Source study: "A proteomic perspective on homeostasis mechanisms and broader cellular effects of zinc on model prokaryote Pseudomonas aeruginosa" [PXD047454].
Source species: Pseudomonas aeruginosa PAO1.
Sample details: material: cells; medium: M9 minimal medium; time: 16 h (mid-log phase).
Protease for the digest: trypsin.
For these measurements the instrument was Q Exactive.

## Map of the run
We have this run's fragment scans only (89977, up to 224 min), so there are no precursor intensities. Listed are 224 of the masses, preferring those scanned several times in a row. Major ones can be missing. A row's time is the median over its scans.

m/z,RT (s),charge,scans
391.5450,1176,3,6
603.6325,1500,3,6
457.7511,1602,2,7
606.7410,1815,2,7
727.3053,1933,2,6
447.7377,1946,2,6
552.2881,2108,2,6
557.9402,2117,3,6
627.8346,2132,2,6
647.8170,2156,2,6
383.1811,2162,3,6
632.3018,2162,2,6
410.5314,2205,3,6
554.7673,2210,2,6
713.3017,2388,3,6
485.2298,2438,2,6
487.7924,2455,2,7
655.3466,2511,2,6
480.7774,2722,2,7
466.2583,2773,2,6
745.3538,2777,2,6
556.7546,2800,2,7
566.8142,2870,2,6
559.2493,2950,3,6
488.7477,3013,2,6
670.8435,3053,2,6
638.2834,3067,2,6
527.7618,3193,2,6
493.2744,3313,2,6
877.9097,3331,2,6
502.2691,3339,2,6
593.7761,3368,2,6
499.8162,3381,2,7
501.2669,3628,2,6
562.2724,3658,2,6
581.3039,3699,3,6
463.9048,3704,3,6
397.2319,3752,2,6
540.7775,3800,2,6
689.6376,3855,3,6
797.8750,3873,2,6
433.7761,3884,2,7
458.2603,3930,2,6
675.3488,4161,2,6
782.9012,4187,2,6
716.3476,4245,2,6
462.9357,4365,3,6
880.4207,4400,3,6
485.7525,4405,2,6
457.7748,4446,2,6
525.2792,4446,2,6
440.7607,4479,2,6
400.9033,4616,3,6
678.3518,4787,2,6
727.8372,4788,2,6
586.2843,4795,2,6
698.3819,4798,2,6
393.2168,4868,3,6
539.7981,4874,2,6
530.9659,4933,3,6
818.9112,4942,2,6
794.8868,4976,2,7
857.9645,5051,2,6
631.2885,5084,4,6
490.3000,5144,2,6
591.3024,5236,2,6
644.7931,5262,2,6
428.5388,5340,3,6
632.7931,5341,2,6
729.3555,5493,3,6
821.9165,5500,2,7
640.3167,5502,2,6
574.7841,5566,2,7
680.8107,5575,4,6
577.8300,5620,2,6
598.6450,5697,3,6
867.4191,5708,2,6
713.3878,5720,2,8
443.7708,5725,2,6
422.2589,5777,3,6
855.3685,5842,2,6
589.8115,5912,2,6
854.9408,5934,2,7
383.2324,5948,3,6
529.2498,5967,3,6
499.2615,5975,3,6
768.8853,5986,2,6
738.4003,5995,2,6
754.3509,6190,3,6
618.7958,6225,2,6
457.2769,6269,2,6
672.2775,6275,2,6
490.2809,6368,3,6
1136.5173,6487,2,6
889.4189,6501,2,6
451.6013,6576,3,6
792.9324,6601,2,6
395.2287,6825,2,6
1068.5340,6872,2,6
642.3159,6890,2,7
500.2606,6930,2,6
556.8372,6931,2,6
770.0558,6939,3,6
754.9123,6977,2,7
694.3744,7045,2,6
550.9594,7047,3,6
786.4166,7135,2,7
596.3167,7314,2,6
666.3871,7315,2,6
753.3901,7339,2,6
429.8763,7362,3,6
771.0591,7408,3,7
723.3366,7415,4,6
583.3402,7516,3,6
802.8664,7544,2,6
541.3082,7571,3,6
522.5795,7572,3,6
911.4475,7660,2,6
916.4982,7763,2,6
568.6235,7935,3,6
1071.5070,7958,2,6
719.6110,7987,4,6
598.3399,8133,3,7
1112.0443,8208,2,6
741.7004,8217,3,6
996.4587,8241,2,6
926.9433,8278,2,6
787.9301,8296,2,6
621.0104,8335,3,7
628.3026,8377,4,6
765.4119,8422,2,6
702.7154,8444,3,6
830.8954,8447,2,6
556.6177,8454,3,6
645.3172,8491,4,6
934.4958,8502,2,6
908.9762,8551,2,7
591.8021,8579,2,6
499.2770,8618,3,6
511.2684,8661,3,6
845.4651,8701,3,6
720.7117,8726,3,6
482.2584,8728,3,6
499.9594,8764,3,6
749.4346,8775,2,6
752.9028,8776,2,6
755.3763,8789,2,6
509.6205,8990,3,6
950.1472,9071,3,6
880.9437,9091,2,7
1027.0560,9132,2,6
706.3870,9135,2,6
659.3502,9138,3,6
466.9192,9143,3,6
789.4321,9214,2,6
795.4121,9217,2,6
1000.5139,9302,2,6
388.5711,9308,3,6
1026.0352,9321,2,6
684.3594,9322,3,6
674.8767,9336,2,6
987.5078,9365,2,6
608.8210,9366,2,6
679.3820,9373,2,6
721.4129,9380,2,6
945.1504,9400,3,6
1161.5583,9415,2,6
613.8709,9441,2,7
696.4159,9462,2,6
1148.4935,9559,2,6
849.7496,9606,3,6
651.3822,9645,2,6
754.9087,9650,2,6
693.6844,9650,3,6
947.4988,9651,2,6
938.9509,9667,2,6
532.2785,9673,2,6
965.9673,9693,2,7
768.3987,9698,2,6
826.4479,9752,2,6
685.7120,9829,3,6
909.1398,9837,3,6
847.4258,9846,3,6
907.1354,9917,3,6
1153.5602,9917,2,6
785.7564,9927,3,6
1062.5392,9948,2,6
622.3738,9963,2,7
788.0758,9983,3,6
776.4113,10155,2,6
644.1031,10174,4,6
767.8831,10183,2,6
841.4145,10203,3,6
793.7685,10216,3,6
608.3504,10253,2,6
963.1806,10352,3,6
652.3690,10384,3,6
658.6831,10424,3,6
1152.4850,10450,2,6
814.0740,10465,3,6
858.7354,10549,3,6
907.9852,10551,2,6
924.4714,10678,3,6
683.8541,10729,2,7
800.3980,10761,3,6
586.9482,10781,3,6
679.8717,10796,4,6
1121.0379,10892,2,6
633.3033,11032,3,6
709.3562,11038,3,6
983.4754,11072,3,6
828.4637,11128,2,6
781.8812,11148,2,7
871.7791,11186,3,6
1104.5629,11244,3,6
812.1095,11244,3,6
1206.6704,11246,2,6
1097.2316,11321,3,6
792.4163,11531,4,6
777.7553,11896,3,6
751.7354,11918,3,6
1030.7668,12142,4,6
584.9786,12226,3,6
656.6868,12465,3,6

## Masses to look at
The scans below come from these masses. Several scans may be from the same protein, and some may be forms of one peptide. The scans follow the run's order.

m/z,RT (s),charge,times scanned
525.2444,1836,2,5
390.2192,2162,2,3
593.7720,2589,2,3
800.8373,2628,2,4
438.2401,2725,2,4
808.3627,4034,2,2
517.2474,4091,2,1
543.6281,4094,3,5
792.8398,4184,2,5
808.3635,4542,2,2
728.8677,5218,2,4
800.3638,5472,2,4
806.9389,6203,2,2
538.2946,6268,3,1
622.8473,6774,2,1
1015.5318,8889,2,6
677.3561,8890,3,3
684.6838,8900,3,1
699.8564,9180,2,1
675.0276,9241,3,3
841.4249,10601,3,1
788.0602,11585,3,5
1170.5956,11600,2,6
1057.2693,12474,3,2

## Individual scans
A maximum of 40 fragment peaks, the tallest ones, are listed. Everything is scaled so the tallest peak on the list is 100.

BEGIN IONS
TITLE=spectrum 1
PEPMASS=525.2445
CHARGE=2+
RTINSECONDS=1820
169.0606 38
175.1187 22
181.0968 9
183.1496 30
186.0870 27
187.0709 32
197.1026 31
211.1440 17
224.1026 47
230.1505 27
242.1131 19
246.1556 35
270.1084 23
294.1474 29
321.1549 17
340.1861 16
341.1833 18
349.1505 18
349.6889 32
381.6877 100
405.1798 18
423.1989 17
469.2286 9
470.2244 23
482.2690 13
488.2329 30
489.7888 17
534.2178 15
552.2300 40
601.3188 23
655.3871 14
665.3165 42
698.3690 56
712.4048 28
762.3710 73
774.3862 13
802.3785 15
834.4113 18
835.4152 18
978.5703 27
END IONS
Candidates:
1. EGTPLEEM[+15.9949]K (almost certain)
Ions assigned: 169.0606 = b(2)-H2O | 187.0709 = b(2) | 230.1505 = y(2)-CH4SO | 270.1084 = b(3)-H2O | 294.1474 = y(2) | 340.1861 = PLE internal | 349.6889 = y(6)-CH4SO 2+ | 381.6877 = y(6) 2+ | 405.1798 = y(3)-H2O | 469.2286 = PLEE internal | 488.2329 = y(4)-CH4SO | 534.2178 = y(4)-H2O | 552.2300 = y(4) | 601.3188 = y(5)-CH4SO | 665.3165 = y(5) | 698.3690 = y(6)-CH4SO | 762.3710 = y(6)

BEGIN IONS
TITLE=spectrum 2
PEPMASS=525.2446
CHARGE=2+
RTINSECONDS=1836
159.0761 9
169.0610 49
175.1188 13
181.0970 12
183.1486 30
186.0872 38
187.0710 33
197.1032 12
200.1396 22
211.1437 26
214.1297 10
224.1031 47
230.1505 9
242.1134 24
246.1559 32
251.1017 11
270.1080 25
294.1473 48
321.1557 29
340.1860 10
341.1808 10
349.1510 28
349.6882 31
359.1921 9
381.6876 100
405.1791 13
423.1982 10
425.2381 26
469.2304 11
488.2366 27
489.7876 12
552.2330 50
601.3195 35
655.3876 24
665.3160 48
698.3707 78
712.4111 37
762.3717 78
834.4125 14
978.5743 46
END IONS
The same precursor as scan 1 and at about the same time. The peaks in common include scan 1's b(2), y(2), y(4), y(5), y(6) and y(6) 2+.
Candidates:
1. EGTPLEEM[+15.9949]K (almost certain)
Ions assigned: 159.0761 = a(2) | 169.0610 = b(2)-H2O | 187.0710 = b(2) | 230.1505 = y(2)-CH4SO | 270.1080 = b(3)-H2O | 294.1473 = y(2) | 340.1860 = PLE internal | 349.6882 = y(6)-CH4SO 2+ | 359.1921 = y(3)-CH4SO | 381.6876 = y(6) 2+ | 405.1791 = y(3)-H2O | 469.2304 = PLEE internal | 488.2366 = y(4)-CH4SO | 552.2330 = y(4) | 601.3195 = y(5)-CH4SO | 665.3160 = y(5) | 698.3707 = y(6)-CH4SO | 762.3717 = y(6)

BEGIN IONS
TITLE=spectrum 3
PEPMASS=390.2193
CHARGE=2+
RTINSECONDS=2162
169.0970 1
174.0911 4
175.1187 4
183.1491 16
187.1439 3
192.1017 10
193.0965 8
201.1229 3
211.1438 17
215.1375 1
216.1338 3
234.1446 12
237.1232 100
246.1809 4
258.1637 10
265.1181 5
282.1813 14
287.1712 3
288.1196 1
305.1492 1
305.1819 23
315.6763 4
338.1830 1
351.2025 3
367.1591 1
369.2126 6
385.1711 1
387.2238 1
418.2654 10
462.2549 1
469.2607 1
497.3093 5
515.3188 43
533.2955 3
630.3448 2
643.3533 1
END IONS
Candidates:
1. TYPLASK (almost certain)
Ions assigned: 183.1491 = PL-CO internal | 201.1229 = y(4)-NH3 2+ | 211.1438 = PL internal | 216.1338 = y(2)-H2O | 234.1446 = y(2) | 237.1232 = a(2) | 258.1637 = y(5) 2+ | 265.1181 = b(2) | 282.1813 = PLA internal | 287.1712 = y(3)-H2O | 305.1819 = y(3) | 369.2126 = PLAS internal | 418.2654 = y(4) | 497.3093 = y(5)-H2O | 515.3188 = y(5)

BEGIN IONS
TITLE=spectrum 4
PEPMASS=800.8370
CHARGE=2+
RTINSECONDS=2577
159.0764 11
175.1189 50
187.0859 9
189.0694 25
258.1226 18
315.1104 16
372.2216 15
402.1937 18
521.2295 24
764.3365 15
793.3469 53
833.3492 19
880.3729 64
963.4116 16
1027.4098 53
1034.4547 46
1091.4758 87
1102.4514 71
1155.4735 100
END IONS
Candidates:
1. GMGSLGAM[+15.9949]SGSQGSSDR (highly likely)
Ions assigned: 175.1189 = y(1) | 189.0694 = b(2) | 315.1104 = b(4)-H2O | 521.2295 = y(5) | 793.3469 = y(8) | 880.3729 = y(9) | 963.4116 = y(10)-CH4SO | 1027.4098 = y(10) | 1034.4547 = y(11)-CH4SO | 1091.4758 = y(12)-CH4SO | 1155.4735 = y(12)

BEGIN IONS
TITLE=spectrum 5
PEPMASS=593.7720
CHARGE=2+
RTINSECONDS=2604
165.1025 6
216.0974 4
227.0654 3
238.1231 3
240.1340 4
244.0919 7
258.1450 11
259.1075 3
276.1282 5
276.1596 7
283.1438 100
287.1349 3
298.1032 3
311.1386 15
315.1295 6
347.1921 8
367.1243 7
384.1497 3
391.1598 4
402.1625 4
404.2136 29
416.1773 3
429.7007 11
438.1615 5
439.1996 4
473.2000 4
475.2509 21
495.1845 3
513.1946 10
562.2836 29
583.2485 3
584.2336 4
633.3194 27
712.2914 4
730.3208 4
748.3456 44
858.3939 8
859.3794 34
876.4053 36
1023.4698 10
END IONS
Candidates:
1. YFQDASAGAEK (almost certain)
Ions assigned: 216.0974 = SAG internal | 244.0919 = QD internal | 258.1450 = y(2)-H2O | 283.1438 = a(2) | 287.1349 = ASAG internal | 311.1386 = b(2) | 315.1295 = QDA internal | 347.1921 = y(3) | 391.1598 = FQD internal | 402.1625 = QDAS internal | 404.2136 = y(4) | 429.7007 = y(9)-H2O 2+ | 439.1996 = b(3) | 475.2509 = y(5) | 562.2836 = y(6) | 633.3194 = y(7) | 712.2914 = b(6) | 748.3456 = y(8) | 858.3939 = y(9)-H2O | 859.3794 = y(9)-NH3 | 876.4053 = y(9) | 1023.4698 = y(10)

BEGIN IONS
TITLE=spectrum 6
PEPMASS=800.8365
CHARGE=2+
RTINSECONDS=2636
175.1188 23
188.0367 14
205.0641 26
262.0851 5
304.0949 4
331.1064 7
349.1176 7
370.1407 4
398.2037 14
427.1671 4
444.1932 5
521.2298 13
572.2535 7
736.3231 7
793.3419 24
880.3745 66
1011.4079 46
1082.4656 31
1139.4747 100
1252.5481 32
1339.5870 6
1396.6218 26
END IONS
Same precursor as scan 4. A modification may sit on another residue here, which would move the fragments between the two sites. The peaks in common include scan 4's y(1), y(5), y(8) and y(9).
Candidates:
1. GM[+15.9949]GSLGAMSGSQGSSDR (almost certain)
Ions assigned: 175.1188 = y(1) | 205.0641 = b(2) | 262.0851 = b(3) | 331.1064 = b(4)-H2O | 349.1176 = b(4) | 398.2037 = b(5)-CH4SO | 444.1932 = b(5)-H2O | 521.2298 = y(5) | 572.2535 = b(7)-H2O | 736.3231 = y(7) | 793.3419 = y(8) | 880.3745 = y(9) | 1011.4079 = y(10) | 1139.4747 = y(12) | 1252.5481 = y(13) | 1339.5870 = y(14) | 1396.6218 = y(15)

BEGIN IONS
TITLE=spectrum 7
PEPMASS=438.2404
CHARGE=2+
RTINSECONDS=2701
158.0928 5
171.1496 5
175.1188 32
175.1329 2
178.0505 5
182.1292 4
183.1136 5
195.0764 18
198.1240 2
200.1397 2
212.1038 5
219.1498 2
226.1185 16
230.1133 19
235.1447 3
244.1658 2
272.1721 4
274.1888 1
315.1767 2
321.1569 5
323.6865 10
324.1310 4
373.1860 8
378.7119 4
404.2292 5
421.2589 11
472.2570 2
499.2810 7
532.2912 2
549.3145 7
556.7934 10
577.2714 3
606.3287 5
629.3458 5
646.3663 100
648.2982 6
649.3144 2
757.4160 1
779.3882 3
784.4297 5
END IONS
Candidates:
1. TQPQFVR (almost certain)
Ions assigned: 158.0928 = y(1)-NH3 | 175.1188 = y(1) | 198.1240 = QP-CO internal | 212.1038 = b(2)-H2O | 226.1185 = QP internal | 230.1133 = b(2) | 274.1888 = y(2) | 315.1767 = y(5)-NH3 2+ | 323.6865 = y(5) 2+ | 373.1860 = PQF internal | 404.2292 = y(3)-NH3 | 421.2589 = y(3) | 472.2570 = PQFV internal | 532.2912 = y(4)-NH3 | 549.3145 = y(4) | 629.3458 = y(5)-NH3 | 646.3663 = y(5)

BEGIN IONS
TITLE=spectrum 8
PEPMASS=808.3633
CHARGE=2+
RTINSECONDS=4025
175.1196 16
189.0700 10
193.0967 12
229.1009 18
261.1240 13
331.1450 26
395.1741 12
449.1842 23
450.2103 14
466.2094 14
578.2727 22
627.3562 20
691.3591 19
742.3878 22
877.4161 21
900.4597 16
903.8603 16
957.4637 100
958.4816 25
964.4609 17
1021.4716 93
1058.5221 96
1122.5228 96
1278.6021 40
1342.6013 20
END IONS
Candidates:
1. AAMGYTGSADIQQM[+15.9949]R (almost certain)
Ions assigned: 175.1196 = y(1) | 189.0700 = MG internal | 331.1450 = b(4) | 450.2103 = y(3) | 578.2727 = y(4) | 627.3562 = y(5)-CH4SO | 691.3591 = y(5) | 742.3878 = y(6)-CH4SO | 877.4161 = y(7) | 900.4597 = y(8)-CH4SO | 964.4609 = y(8) | 1021.4716 = y(9) | 1058.5221 = y(10)-CH4SO | 1122.5228 = y(10) | 1278.6021 = y(12)-CH4SO | 1342.6013 = y(12)

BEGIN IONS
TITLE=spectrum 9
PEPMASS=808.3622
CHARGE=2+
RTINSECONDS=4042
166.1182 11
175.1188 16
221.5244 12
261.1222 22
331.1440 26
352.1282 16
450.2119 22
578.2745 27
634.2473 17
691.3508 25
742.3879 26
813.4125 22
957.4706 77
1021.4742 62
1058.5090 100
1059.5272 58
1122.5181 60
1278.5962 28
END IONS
The same precursor as scan 8 and at about the same time. Shared peaks include scan 8's b(4), y(1), y(3), y(4), y(5), y(9) and y(10).
Candidates:
1. AAMGYTGSADIQQM[+15.9949]R (almost certain)
Ions assigned: 175.1188 = y(1) | 331.1440 = b(4) | 450.2119 = y(3) | 578.2745 = y(4) | 691.3508 = y(5) | 742.3879 = y(6)-CH4SO | 957.4706 = y(9)-CH4SO | 1021.4742 = y(9) | 1122.5181 = y(10)

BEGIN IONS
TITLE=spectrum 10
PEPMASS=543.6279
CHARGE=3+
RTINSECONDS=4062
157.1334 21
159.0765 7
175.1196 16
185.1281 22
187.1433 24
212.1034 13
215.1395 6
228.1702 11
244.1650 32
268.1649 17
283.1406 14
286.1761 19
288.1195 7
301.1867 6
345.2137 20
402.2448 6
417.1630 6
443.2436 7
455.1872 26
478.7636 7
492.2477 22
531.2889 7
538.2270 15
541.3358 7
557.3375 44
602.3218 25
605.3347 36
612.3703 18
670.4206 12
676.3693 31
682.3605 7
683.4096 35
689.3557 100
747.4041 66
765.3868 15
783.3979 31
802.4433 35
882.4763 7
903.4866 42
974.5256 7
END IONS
Candidates:
1. VKPNAGDTVAAIM[+15.9949]TPK (almost certain)
Ions assigned: 228.1702 = b(2) | 244.1650 = y(2) | 283.1406 = PNA internal | 345.2137 = y(3) | 455.1872 = PNAGD internal | 492.2477 = y(4) | 541.3358 = y(5)-CH4SO | 605.3347 = y(5) | 612.3703 = y(6)-CH4SO | 676.3693 = y(6) | 683.4096 = y(7)-CH4SO | 747.4041 = y(7) | 765.3868 = b(8)-H2O | 783.3979 = b(8) | 882.4763 = b(9)
Further peaks fit a co-eluting peptide: LATLSAEQVR (2+), giving 175.1196 = y(1) | 185.1281 = b(2) | 286.1761 = b(3) | 402.2448 = y(3) | 531.2889 = y(4) | 602.3218 = y(5) | 689.3557 = y(6) | 802.4433 = y(7) | 903.4866 = y(8) | 974.5256 = y(9)

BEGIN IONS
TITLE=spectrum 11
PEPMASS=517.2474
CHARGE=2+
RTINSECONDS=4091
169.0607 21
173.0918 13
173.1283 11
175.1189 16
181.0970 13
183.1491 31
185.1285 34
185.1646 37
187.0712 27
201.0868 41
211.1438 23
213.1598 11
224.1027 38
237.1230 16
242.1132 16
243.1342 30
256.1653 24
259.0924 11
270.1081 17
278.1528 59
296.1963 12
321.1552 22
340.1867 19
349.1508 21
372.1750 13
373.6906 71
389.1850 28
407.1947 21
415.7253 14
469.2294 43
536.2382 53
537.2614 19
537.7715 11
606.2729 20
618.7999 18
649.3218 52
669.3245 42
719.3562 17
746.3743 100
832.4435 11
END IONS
Relative to scan 1, the neutral mass is about 15.99 Da lighter. The peaks in common include scan 1's b(2). Shifted by that mass, divided by the ion's charge: scan 1's y(2) to 278.1528, y(4) to 536.2382, y(5) to 649.3218, y(6) to 746.3743, y(6) 2+ to 373.6906.
Candidates:
1. EGTPLEEMK (almost certain)
Ions assigned: 169.0607 = b(2)-H2O | 183.1491 = PL-CO internal | 187.0712 = b(2) | 211.1438 = PL internal | 243.1342 = LE internal | 259.0924 = EE internal | 270.1081 = b(3)-H2O | 278.1528 = y(2) | 340.1867 = PLE internal | 372.1750 = LEE internal | 373.6906 = y(6) 2+ | 389.1850 = y(3)-H2O | 407.1947 = y(3) | 469.2294 = PLEE internal | 536.2382 = y(4) | 649.3218 = y(5) | 746.3743 = y(6)

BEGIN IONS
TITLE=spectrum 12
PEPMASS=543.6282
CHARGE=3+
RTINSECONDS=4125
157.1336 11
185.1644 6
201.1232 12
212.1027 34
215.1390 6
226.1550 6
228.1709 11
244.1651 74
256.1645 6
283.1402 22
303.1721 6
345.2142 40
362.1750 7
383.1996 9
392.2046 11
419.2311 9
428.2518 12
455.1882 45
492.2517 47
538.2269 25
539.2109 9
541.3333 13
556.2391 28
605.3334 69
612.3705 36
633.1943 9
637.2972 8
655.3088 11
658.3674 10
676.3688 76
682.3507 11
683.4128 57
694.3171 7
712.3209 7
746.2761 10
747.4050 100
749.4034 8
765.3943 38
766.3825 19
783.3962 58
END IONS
Same precursor as scan 10. Recurring here: scan 10's b(2), b(8), y(2), y(3), y(4), y(5), y(6) and y(7).
Candidates:
1. VKPNAGDTVAAIM[+15.9949]TPK (almost certain)
Ions assigned: 201.1232 = TV internal | 212.1027 = PN internal | 226.1550 = y(2)-H2O | 228.1709 = b(2) | 244.1651 = y(2) | 256.1645 = AAI internal | 283.1402 = PNA internal | 303.1721 = y(5) 2+ | 345.2142 = y(3) | 362.1750 = IM[+15.9949]T internal | 383.1996 = b(8)-H2O 2+ | 392.2046 = b(8) 2+ | 428.2518 = y(4)-CH4SO | 455.1882 = PNAGD internal | 492.2517 = y(4) | 541.3333 = y(5)-CH4SO | 556.2391 = PNAGDT internal | 605.3334 = y(5) | 612.3705 = y(6)-CH4SO | 658.3674 = y(6)-H2O | 676.3688 = y(6) | 682.3507 = b(7) | 683.4128 = y(7)-CH4SO | 747.4050 = y(7) | 765.3943 = y(15) 2+ | 766.3825 = b(8)-NH3 | 783.3962 = b(8)

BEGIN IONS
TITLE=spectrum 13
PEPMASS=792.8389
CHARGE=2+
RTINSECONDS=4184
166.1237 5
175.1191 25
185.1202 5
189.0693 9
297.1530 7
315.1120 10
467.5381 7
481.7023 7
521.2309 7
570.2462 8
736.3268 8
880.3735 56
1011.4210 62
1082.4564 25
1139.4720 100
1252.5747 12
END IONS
Relative to scan 6, this peptide measures about 16.00 Da lighter. Recurring here: scan 6's y(1), y(5), y(7), y(9), y(10), y(12) and y(13). Shifted by that mass: that scan's b(2) to 189.0693.
Candidates:
1. GMGSLGAMSGSQGSSDR (almost certain)
Ions assigned: 175.1191 = y(1) | 189.0693 = b(2) | 315.1120 = b(4)-H2O | 521.2309 = y(5) | 570.2462 = y(12) 2+ | 736.3268 = y(7) | 880.3735 = y(9) | 1011.4210 = y(10) | 1082.4564 = y(11) | 1139.4720 = y(12) | 1252.5747 = y(13)

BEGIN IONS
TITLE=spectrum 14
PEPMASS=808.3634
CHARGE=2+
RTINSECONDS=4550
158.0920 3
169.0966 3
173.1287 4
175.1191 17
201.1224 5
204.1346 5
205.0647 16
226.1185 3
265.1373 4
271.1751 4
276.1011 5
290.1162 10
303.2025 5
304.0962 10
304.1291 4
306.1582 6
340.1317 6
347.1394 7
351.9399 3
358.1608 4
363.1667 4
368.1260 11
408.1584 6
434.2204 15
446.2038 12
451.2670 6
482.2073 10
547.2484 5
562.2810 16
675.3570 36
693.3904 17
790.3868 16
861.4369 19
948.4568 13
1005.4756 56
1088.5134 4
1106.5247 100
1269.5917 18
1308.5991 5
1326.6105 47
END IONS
Candidates:
1. AAM[+15.9949]GYTGSADIQQMR (almost certain)
Ions assigned: 158.0920 = y(1)-NH3 | 175.1191 = y(1) | 205.0647 = M[+15.9949]G internal | 226.1185 = b(3)-CH4SO | 276.1011 = AM[+15.9949]G internal | 290.1162 = b(3) | 306.1582 = y(2) | 347.1394 = b(4) | 368.1260 = M[+15.9949]GY internal | 434.2204 = y(3) | 446.2038 = b(5)-CH4SO | 547.2484 = b(6)-CH4SO | 562.2810 = y(4) | 675.3570 = y(5) | 790.3868 = y(6) | 861.4369 = y(7) | 948.4568 = y(8) | 1005.4756 = y(9) | 1088.5134 = y(10)-H2O | 1106.5247 = y(10) | 1269.5917 = y(11) | 1308.5991 = y(12)-H2O | 1326.6105 = y(12)

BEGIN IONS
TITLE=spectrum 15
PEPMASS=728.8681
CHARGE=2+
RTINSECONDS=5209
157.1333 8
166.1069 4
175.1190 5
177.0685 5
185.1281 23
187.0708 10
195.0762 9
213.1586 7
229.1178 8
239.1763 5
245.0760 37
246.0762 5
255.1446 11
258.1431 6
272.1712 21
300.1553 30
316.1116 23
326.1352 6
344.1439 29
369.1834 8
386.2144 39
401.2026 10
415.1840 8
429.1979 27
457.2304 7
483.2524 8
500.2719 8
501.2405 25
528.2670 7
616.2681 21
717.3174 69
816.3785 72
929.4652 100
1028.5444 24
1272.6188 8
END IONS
Candidates:
1. LADEVLVTDDNPR (almost certain)
Ions assigned: 157.1333 = a(2) | 175.1190 = y(1) | 185.1281 = b(2) | 187.0708 = AD internal | 213.1586 = VL internal | 229.1178 = EV internal | 245.0760 = DE internal | 255.1446 = y(2)-NH3 | 272.1712 = y(2) | 300.1553 = b(3) | 316.1116 = ADE internal | 326.1352 = DEV-H2O internal | 344.1439 = DEV internal | 369.1834 = y(3)-NH3 | 386.2144 = y(3) | 401.2026 = a(4) | 415.1840 = ADEV internal | 429.1979 = b(4) | 457.2304 = DEVL internal | 500.2719 = a(5) | 501.2405 = y(4) | 528.2670 = b(5) | 616.2681 = y(5) | 717.3174 = y(6) | 816.3785 = y(7) | 929.4652 = y(8) | 1028.5444 = y(9) | 1272.6188 = y(11)

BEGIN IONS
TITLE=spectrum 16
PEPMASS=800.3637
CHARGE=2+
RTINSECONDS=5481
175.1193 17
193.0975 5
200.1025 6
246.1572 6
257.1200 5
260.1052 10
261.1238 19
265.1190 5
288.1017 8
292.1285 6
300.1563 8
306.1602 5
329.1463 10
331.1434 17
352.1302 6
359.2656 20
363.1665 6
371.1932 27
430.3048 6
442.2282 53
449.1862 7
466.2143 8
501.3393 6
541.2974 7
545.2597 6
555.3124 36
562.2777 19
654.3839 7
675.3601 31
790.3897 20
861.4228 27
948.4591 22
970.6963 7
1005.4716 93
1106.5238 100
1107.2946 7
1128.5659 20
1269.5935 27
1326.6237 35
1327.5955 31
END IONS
Compared with scan 9, the neutral mass is about 16.00 Da lighter. The peaks in common include that scan's b(4) and y(1). Shifted by that mass: that scan's y(4) to 562.2777, y(5) to 675.3601, y(9) to 1005.4716, y(10) to 1106.5238.
Candidates:
1. AAMGYTGSADIQQMR (almost certain)
Ions assigned: 175.1193 = y(1) | 260.1052 = QM internal | 265.1190 = YT internal | 300.1563 = ADI internal | 306.1602 = y(2) | 331.1434 = b(4) | 352.1302 = MGY internal | 466.2143 = y(8)-NH3 2+ | 562.2777 = y(4) | 675.3601 = y(5) | 790.3897 = y(6) | 861.4228 = y(7) | 948.4591 = y(8) | 1005.4716 = y(9) | 1106.5238 = y(10) | 1269.5935 = y(11) | 1326.6237 = y(12)

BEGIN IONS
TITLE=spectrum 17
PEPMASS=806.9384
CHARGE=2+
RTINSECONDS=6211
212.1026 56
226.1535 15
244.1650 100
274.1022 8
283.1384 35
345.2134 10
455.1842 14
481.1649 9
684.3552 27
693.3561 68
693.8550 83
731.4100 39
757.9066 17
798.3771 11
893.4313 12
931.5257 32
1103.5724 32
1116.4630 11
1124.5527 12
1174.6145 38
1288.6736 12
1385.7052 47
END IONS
Relative to scan 10, the neutral mass is about 16.00 Da lighter. Shared peaks include that scan's y(2) and y(3). Shifted by that mass: that scan's y(7) to 731.4100.
Candidates:
1. VKPNAGDTVAAIMTPK (almost certain)
Ions assigned: 212.1026 = PN internal | 226.1535 = y(2)-H2O | 244.1650 = y(2) | 274.1022 = GDT internal | 283.1384 = PNA internal | 345.2134 = y(3) | 455.1842 = PNAGD internal | 684.3552 = y(14)-H2O 2+ | 693.3561 = y(14) 2+ | 693.8550 = y(14) 2+ iso1 | 731.4100 = y(7) | 931.5257 = y(9) | 1103.5724 = y(11) | 1174.6145 = y(12) | 1385.7052 = y(14)

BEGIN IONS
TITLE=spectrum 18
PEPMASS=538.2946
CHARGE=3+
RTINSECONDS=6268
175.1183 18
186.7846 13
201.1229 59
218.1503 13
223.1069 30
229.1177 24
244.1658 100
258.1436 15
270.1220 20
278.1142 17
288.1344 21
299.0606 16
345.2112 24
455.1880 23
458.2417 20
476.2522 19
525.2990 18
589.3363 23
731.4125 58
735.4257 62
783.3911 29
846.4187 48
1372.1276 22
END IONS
Same neutral mass as scan 17, in a different charge state. Recurring here: scan 17's y(2), y(3) and y(7).
Candidates:
1. VKPNAGDTVAAIMTPK (highly likely)
Ions assigned: 244.1658 = y(2) | 345.2112 = y(3) | 455.1880 = PNAGD internal | 458.2417 = y(4)-H2O | 476.2522 = y(4) | 589.3363 = y(5) | 731.4125 = y(7) | 783.3911 = b(8)

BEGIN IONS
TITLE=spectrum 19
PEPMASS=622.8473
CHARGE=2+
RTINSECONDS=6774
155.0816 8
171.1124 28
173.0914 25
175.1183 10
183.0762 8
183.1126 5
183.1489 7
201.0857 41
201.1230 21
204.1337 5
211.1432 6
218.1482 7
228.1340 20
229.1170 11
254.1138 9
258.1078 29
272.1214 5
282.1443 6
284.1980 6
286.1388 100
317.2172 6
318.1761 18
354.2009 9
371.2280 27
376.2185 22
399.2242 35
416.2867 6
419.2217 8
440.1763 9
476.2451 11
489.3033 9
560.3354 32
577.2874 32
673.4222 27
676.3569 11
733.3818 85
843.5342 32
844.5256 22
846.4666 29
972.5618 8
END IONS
Candidates:
1. GLDLIGVTGTNGK (almost certain)
Ions assigned: 171.1124 = b(2) | 183.1126 = VT-H2O internal | 201.1230 = VT internal | 204.1337 = y(2) | 229.1170 = LD internal | 284.1980 = LIG internal | 286.1388 = b(3) | 318.1761 = y(3) | 371.2280 = a(4) | 399.2242 = b(4) | 419.2217 = y(4) | 476.2451 = y(5) | 577.2874 = y(6) | 676.3569 = y(7) | 733.3818 = y(8) | 846.4666 = y(9)
Further peaks fit a co-eluting peptide: EAAEGLIALSAAK (2+), giving 201.0857 = b(2) | 218.1482 = y(2) | 272.1214 = b(3) | 376.2185 = y(4) | 489.3033 = y(5) | 560.3354 = y(6) | 673.4222 = y(7)

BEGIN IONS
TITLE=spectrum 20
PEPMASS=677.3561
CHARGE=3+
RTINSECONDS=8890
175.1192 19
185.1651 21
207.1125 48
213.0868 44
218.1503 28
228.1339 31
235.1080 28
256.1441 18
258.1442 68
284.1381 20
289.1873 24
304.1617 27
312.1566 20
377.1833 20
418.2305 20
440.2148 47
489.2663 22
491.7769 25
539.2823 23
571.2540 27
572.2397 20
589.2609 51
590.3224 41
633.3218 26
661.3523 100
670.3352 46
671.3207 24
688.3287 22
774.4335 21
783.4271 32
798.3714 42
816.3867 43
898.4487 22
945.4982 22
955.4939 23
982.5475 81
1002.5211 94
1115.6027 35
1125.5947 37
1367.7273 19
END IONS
Candidates:
1. QTFPDVQVIGGNIATAEAAK (almost certain)
Ions assigned: 213.0868 = b(2)-NH3 | 218.1503 = y(2) | 228.1339 = VQ internal | 289.1873 = y(3) | 312.1566 = PDV internal | 377.1833 = b(3) | 418.2305 = y(4) | 440.2148 = PDVQ internal | 489.2663 = y(5) | 539.2823 = PDVQV internal | 571.2540 = b(5)-H2O | 572.2397 = b(5)-NH3 | 589.2609 = b(5) | 661.3523 = y(7) | 688.3287 = b(6) | 774.4335 = y(8) | 798.3714 = b(7)-H2O | 816.3867 = b(7) | 945.4982 = y(10) | 1002.5211 = y(11) | 1115.6027 = y(12)

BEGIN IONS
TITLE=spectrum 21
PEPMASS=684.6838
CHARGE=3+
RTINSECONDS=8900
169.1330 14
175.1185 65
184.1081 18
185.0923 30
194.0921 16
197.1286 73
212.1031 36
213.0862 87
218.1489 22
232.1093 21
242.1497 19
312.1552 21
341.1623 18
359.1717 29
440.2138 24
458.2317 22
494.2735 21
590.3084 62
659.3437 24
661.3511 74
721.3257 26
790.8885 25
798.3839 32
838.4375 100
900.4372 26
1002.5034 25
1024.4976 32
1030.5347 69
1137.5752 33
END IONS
Candidates:
1. QTFPDVQVIGGNIATAEAAK + a sodium ion in place of a proton (+21.982 Da) (site open) (about even)
Ions assigned: 212.1031 = b(2)-H2O | 213.0862 = b(2)-NH3 | 218.1489 = y(2) | 312.1552 = PDV internal | 359.1717 = b(3)-H2O | 440.2138 = y(4) | 798.3839 = b(7)-H2O | 838.4375 = y(17) 2+ | 1024.4976 = y(11) | 1137.5752 = y(12)

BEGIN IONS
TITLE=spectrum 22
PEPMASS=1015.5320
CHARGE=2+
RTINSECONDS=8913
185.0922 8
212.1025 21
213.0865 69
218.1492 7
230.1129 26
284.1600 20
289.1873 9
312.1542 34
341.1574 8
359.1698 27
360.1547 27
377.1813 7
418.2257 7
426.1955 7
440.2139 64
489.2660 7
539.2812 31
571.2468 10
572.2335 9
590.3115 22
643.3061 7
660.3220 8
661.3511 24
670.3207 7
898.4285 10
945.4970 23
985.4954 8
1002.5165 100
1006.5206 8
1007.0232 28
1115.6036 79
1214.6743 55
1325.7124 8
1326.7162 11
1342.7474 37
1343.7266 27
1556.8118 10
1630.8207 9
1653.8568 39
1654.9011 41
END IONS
The same neutral mass as scan 20, in a different charge state and at about the same time. The peaks in common include that scan's y(2), y(3), y(4), y(5), y(7), y(10), y(11) and y(12).
Candidates:
1. QTFPDVQVIGGNIATAEAAK (almost certain)
Ions assigned: 212.1025 = b(2)-H2O | 213.0865 = b(2)-NH3 | 218.1492 = y(2) | 230.1129 = b(2) | 289.1873 = y(3) | 312.1542 = PDV internal | 359.1698 = b(3)-H2O | 360.1547 = b(3)-NH3 | 377.1813 = b(3) | 418.2257 = y(4) | 440.2139 = PDVQ internal | 489.2660 = y(5) | 539.2812 = PDVQV internal | 571.2468 = b(5)-H2O | 572.2335 = b(5)-NH3 | 590.3115 = y(6) | 661.3511 = y(7) | 670.3207 = b(6)-H2O | 898.4285 = b(8)-NH3 | 945.4970 = y(10) | 985.4954 = y(11)-NH3 | 1002.5165 = y(11) | 1006.5206 = prec-H2O 2+ | 1007.0232 = prec-NH3 2+ | 1115.6036 = y(12) | 1214.6743 = y(13) | 1325.7124 = y(14)-NH3 | 1326.7162 = y(14)-NH3 iso1 | 1342.7474 = y(14) | 1556.8118 = y(16) | 1653.8568 = y(17)

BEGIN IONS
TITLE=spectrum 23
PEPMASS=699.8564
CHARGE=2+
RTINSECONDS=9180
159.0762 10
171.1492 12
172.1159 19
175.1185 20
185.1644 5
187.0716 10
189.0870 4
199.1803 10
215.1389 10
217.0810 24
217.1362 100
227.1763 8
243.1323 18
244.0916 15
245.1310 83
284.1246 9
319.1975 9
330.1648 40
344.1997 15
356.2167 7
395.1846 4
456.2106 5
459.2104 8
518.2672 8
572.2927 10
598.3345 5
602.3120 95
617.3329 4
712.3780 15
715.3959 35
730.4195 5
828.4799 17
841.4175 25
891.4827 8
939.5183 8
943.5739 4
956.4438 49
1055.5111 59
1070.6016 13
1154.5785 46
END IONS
Candidates:
1. MLVVDENFYLR (almost certain)
Ions assigned: 175.1185 = y(1) | 217.1362 = a(2) | 244.0916 = EN internal | 245.1310 = b(2) | 344.1997 = b(3) | 598.3345 = y(4) | 712.3780 = y(5) | 841.4175 = y(6) | 956.4438 = y(7) | 1055.5111 = y(8) | 1154.5785 = y(9)
Further peaks fit a co-eluting peptide: TDLLEILPGETAK (2+), giving 217.0810 = b(2) | 319.1975 = y(3) | 330.1648 = b(3) | 572.2927 = b(5) | 602.3120 = y(6) | 715.3959 = y(7) | 828.4799 = y(8) | 1070.6016 = y(10)

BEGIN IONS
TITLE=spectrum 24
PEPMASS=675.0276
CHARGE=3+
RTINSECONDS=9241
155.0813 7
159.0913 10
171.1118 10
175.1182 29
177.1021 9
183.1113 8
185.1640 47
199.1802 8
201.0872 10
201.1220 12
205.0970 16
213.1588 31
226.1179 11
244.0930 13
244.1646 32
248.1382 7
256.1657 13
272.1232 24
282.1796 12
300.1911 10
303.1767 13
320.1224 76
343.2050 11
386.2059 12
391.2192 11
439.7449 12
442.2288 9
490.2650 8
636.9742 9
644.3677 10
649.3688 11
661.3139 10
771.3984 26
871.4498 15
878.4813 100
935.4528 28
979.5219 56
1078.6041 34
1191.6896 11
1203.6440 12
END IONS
Candidates:
1. FGDAGIEAALVTPHGEGLLR (highly likely)
Ions assigned: 171.1118 = GI internal | 175.1182 = y(1) | 177.1021 = a(2) | 183.1113 = VT-H2O internal | 185.1640 = LV-CO internal | 201.0872 = EA internal | 201.1220 = VT internal | 205.0970 = b(2) | 213.1588 = LV internal | 244.0930 = GDA internal | 256.1657 = AAL internal | 272.1232 = EAA internal | 320.1224 = b(3) | 391.2192 = y(7) 2+ | 439.7449 = y(8) 2+ | 490.2650 = y(9) 2+ | 644.3677 = y(6) | 878.4813 = y(8) | 979.5219 = y(9) | 1078.6041 = y(10) | 1191.6896 = y(11)

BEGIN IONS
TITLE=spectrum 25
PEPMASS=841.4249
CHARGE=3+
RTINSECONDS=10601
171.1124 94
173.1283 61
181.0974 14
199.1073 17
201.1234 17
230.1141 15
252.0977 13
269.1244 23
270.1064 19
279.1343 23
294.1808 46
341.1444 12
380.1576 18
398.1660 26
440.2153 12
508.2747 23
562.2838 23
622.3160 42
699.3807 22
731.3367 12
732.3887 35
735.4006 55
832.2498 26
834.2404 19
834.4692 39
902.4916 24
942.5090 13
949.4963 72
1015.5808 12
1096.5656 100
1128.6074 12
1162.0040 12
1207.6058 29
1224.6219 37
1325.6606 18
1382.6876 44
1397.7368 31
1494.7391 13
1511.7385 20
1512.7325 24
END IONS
Candidates: no confident match
Part of the spectrum fits: AVEGTQFDVLNDVFK (2+), giving 171.1124 = b(2) | 294.1808 = y(2) | 508.2747 = y(4) | 622.3160 = y(5) | 735.4006 = y(6) | 834.4692 = y(7) | 949.4963 = y(8) | 1096.5656 = y(9) | 1224.6219 = y(10) | 1382.6876 = y(12) | 1511.7385 = y(13)

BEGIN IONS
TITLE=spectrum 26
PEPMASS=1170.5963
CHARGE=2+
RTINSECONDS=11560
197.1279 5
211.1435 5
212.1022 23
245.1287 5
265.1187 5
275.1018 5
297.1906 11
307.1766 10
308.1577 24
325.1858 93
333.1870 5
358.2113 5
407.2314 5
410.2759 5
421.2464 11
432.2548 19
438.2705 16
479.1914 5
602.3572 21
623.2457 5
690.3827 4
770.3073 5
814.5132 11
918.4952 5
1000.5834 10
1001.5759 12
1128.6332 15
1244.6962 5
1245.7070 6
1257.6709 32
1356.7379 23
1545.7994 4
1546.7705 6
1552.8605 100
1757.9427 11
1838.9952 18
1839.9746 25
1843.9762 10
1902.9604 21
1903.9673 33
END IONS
Candidates:
1. EYGFSGFPVVEQGELVGIVTGR (highly likely)
Ions assigned: 197.1279 = PV internal | 245.1287 = FP internal | 265.1187 = a(2) | 275.1018 = b(2)-H2O | 333.1870 = y(3) | 432.2548 = y(4) | 479.1914 = b(4)-H2O | 602.3572 = y(6) | 623.2457 = b(6)-H2O | 770.3073 = b(7)-H2O | 814.5132 = y(8) | 1000.5834 = y(10) | 1128.6332 = y(11) | 1257.6709 = y(12) | 1356.7379 = y(13) | 1552.8605 = y(15) | 1843.9762 = y(18)
Further peaks fit a co-eluting peptide: NPIIPFIEGDGIGVDISPVM[+15.9949]IK (2+), giving 212.1022 = b(2) | 325.1858 = b(3) | 407.2314 = y(3) | 438.2705 = b(4) | 690.3827 = y(6) | 918.4952 = y(8)

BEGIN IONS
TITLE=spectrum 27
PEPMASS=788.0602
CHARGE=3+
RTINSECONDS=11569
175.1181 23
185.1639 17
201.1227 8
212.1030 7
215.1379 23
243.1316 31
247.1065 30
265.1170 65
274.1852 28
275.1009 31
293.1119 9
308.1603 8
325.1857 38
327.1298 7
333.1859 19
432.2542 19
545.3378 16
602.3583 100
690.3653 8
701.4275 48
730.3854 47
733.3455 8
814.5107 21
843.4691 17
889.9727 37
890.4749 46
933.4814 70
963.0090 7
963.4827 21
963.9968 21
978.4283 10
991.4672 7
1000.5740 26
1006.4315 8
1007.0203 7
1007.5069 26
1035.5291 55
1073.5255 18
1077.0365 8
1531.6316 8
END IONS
Relative to scan 26, this peptide measures about 21.98 Da heavier. The peaks in common include scan 26's y(3), y(4), y(6), y(8) and y(10).
Candidates:
1. EYGFSGFPVVEQGELVGIVTGR + a sodium ion in place of a proton (+21.982 Da) (site open) (highly likely)
Ions assigned: 175.1181 = y(1) | 201.1227 = VT internal | 215.1379 = EL-CO internal | 243.1316 = EL internal | 265.1170 = a(2) | 275.1009 = b(2)-H2O | 293.1119 = b(2) | 333.1859 = y(3) | 432.2542 = y(4) | 545.3378 = y(5) | 602.3583 = y(6) | 701.4275 = y(7) | 814.5107 = y(8) | 889.9727 = y(17) 2+ | 890.4749 = y(17) 2+ iso1 | 933.4814 = y(18) 2+ | 1000.5740 = y(10) | 1007.0203 = y(19) 2+ | 1035.5291 = y(20) 2+ | 1531.6316 = b(14)-NH3

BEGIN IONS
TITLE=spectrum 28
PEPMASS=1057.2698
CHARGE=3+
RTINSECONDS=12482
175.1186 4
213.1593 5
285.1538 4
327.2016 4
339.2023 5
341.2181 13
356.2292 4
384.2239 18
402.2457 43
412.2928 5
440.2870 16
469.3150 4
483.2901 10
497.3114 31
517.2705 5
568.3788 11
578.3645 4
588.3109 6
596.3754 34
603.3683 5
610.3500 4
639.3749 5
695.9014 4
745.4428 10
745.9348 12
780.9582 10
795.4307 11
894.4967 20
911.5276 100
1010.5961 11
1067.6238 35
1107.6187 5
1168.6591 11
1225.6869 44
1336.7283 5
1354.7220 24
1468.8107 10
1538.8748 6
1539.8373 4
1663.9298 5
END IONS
Candidates:
1. IVAGVGVPQISAIANVAAALEGTGVPLIADGGIR (highly likely)
Ions assigned: 175.1186 = y(1) | 213.1593 = b(2) | 285.1538 = ANV internal | 327.2016 = VAGV internal | 339.2023 = PQI internal | 341.2181 = b(4) | 402.2457 = y(4) | 412.2928 = a(5) | 440.2870 = b(5) | 469.3150 = a(6) | 497.3114 = b(6) | 517.2705 = y(5) | 568.3788 = a(7) | 578.3645 = b(7)-H2O | 588.3109 = y(6) | 596.3754 = b(7) | 610.3500 = PQISAI internal | 894.4967 = y(9)-NH3 | 911.5276 = y(9) | 1010.5961 = y(10) | 1067.6238 = y(11) | 1168.6591 = y(12) | 1225.6869 = y(13) | 1336.7283 = y(14)-H2O | 1354.7220 = y(14)

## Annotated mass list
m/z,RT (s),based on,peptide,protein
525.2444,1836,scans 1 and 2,EGTPLEEM[+15.9949]K,guaB
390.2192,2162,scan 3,TYPLASK,guaB
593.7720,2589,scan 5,YFQDASAGAEK,guaB
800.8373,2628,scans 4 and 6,GM[+15.9949]GSLGAMSGSQGSSDR,guaB
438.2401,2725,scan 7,TQPQFVR,guaB
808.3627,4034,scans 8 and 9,AAMGYTGSADIQQM[+15.9949]R,guaB
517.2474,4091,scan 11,EGTPLEEMK,guaB
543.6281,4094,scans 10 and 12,VKPNAGDTVAAIM[+15.9949]TPK,guaB
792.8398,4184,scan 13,GMGSLGAMSGSQGSSDR,guaB
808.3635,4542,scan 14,AAM[+15.9949]GYTGSADIQQMR,guaB
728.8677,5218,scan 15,LADEVLVTDDNPR,murE
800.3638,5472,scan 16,AAMGYTGSADIQQMR,guaB
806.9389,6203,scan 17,VKPNAGDTVAAIMTPK,guaB
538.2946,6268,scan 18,VKPNAGDTVAAIMTPK,guaB
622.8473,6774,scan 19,GLDLIGVTGTNGK,murE
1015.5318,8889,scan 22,QTFPDVQVIGGNIATAEAAK,guaB
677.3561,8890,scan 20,QTFPDVQVIGGNIATAEAAK,guaB
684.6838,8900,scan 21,QTFPDVQVIGGNIATAEAAK + a sodium ion in place of a proton (+21.982 Da) (site open) (only a guess),"guaB, if the peptide is right"
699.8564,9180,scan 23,MLVVDENFYLR,guaB
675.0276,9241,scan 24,FGDAGIEAALVTPHGEGLLR,murE
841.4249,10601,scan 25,unknown,-
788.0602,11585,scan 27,"EYGFSGFPVVEQGELVGIVTGR plus a sodium ion in place of a proton (+21.982 Da), site not determined",guaB
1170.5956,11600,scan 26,EYGFSGFPVVEQGELVGIVTGR,guaB
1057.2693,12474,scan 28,IVAGVGVPQISAIANVAAALEGTGVPLIADGGIR,guaB

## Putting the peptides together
- Scans 1, 2, 3, 4, 5, 6, 7, 8, 9, 10, 11, 12, 13, 14, 16, 17, 18, 20, 22, 23, 26, 27 and 28: 11 peptides of Inosine-5'-monophosphate dehydrogenase (guaB, Q9HXM5). These scans cover residues 115-136, 140-155, 163-171, 182-192, 205-211, 265-284, 308-341, 386-413 and 442-463 of its 489 residues. Scan 21 may belong here too.
- Scans 15, 19 and 24: 3 peptides of UDP-N-acetylmuramoyl-L-alanyl-D-glutamate--2,6-diaminopimelate ligase (murE, Q59650). These scans cover residues 100-112, 269-288 and 393-405 of its 487 residues.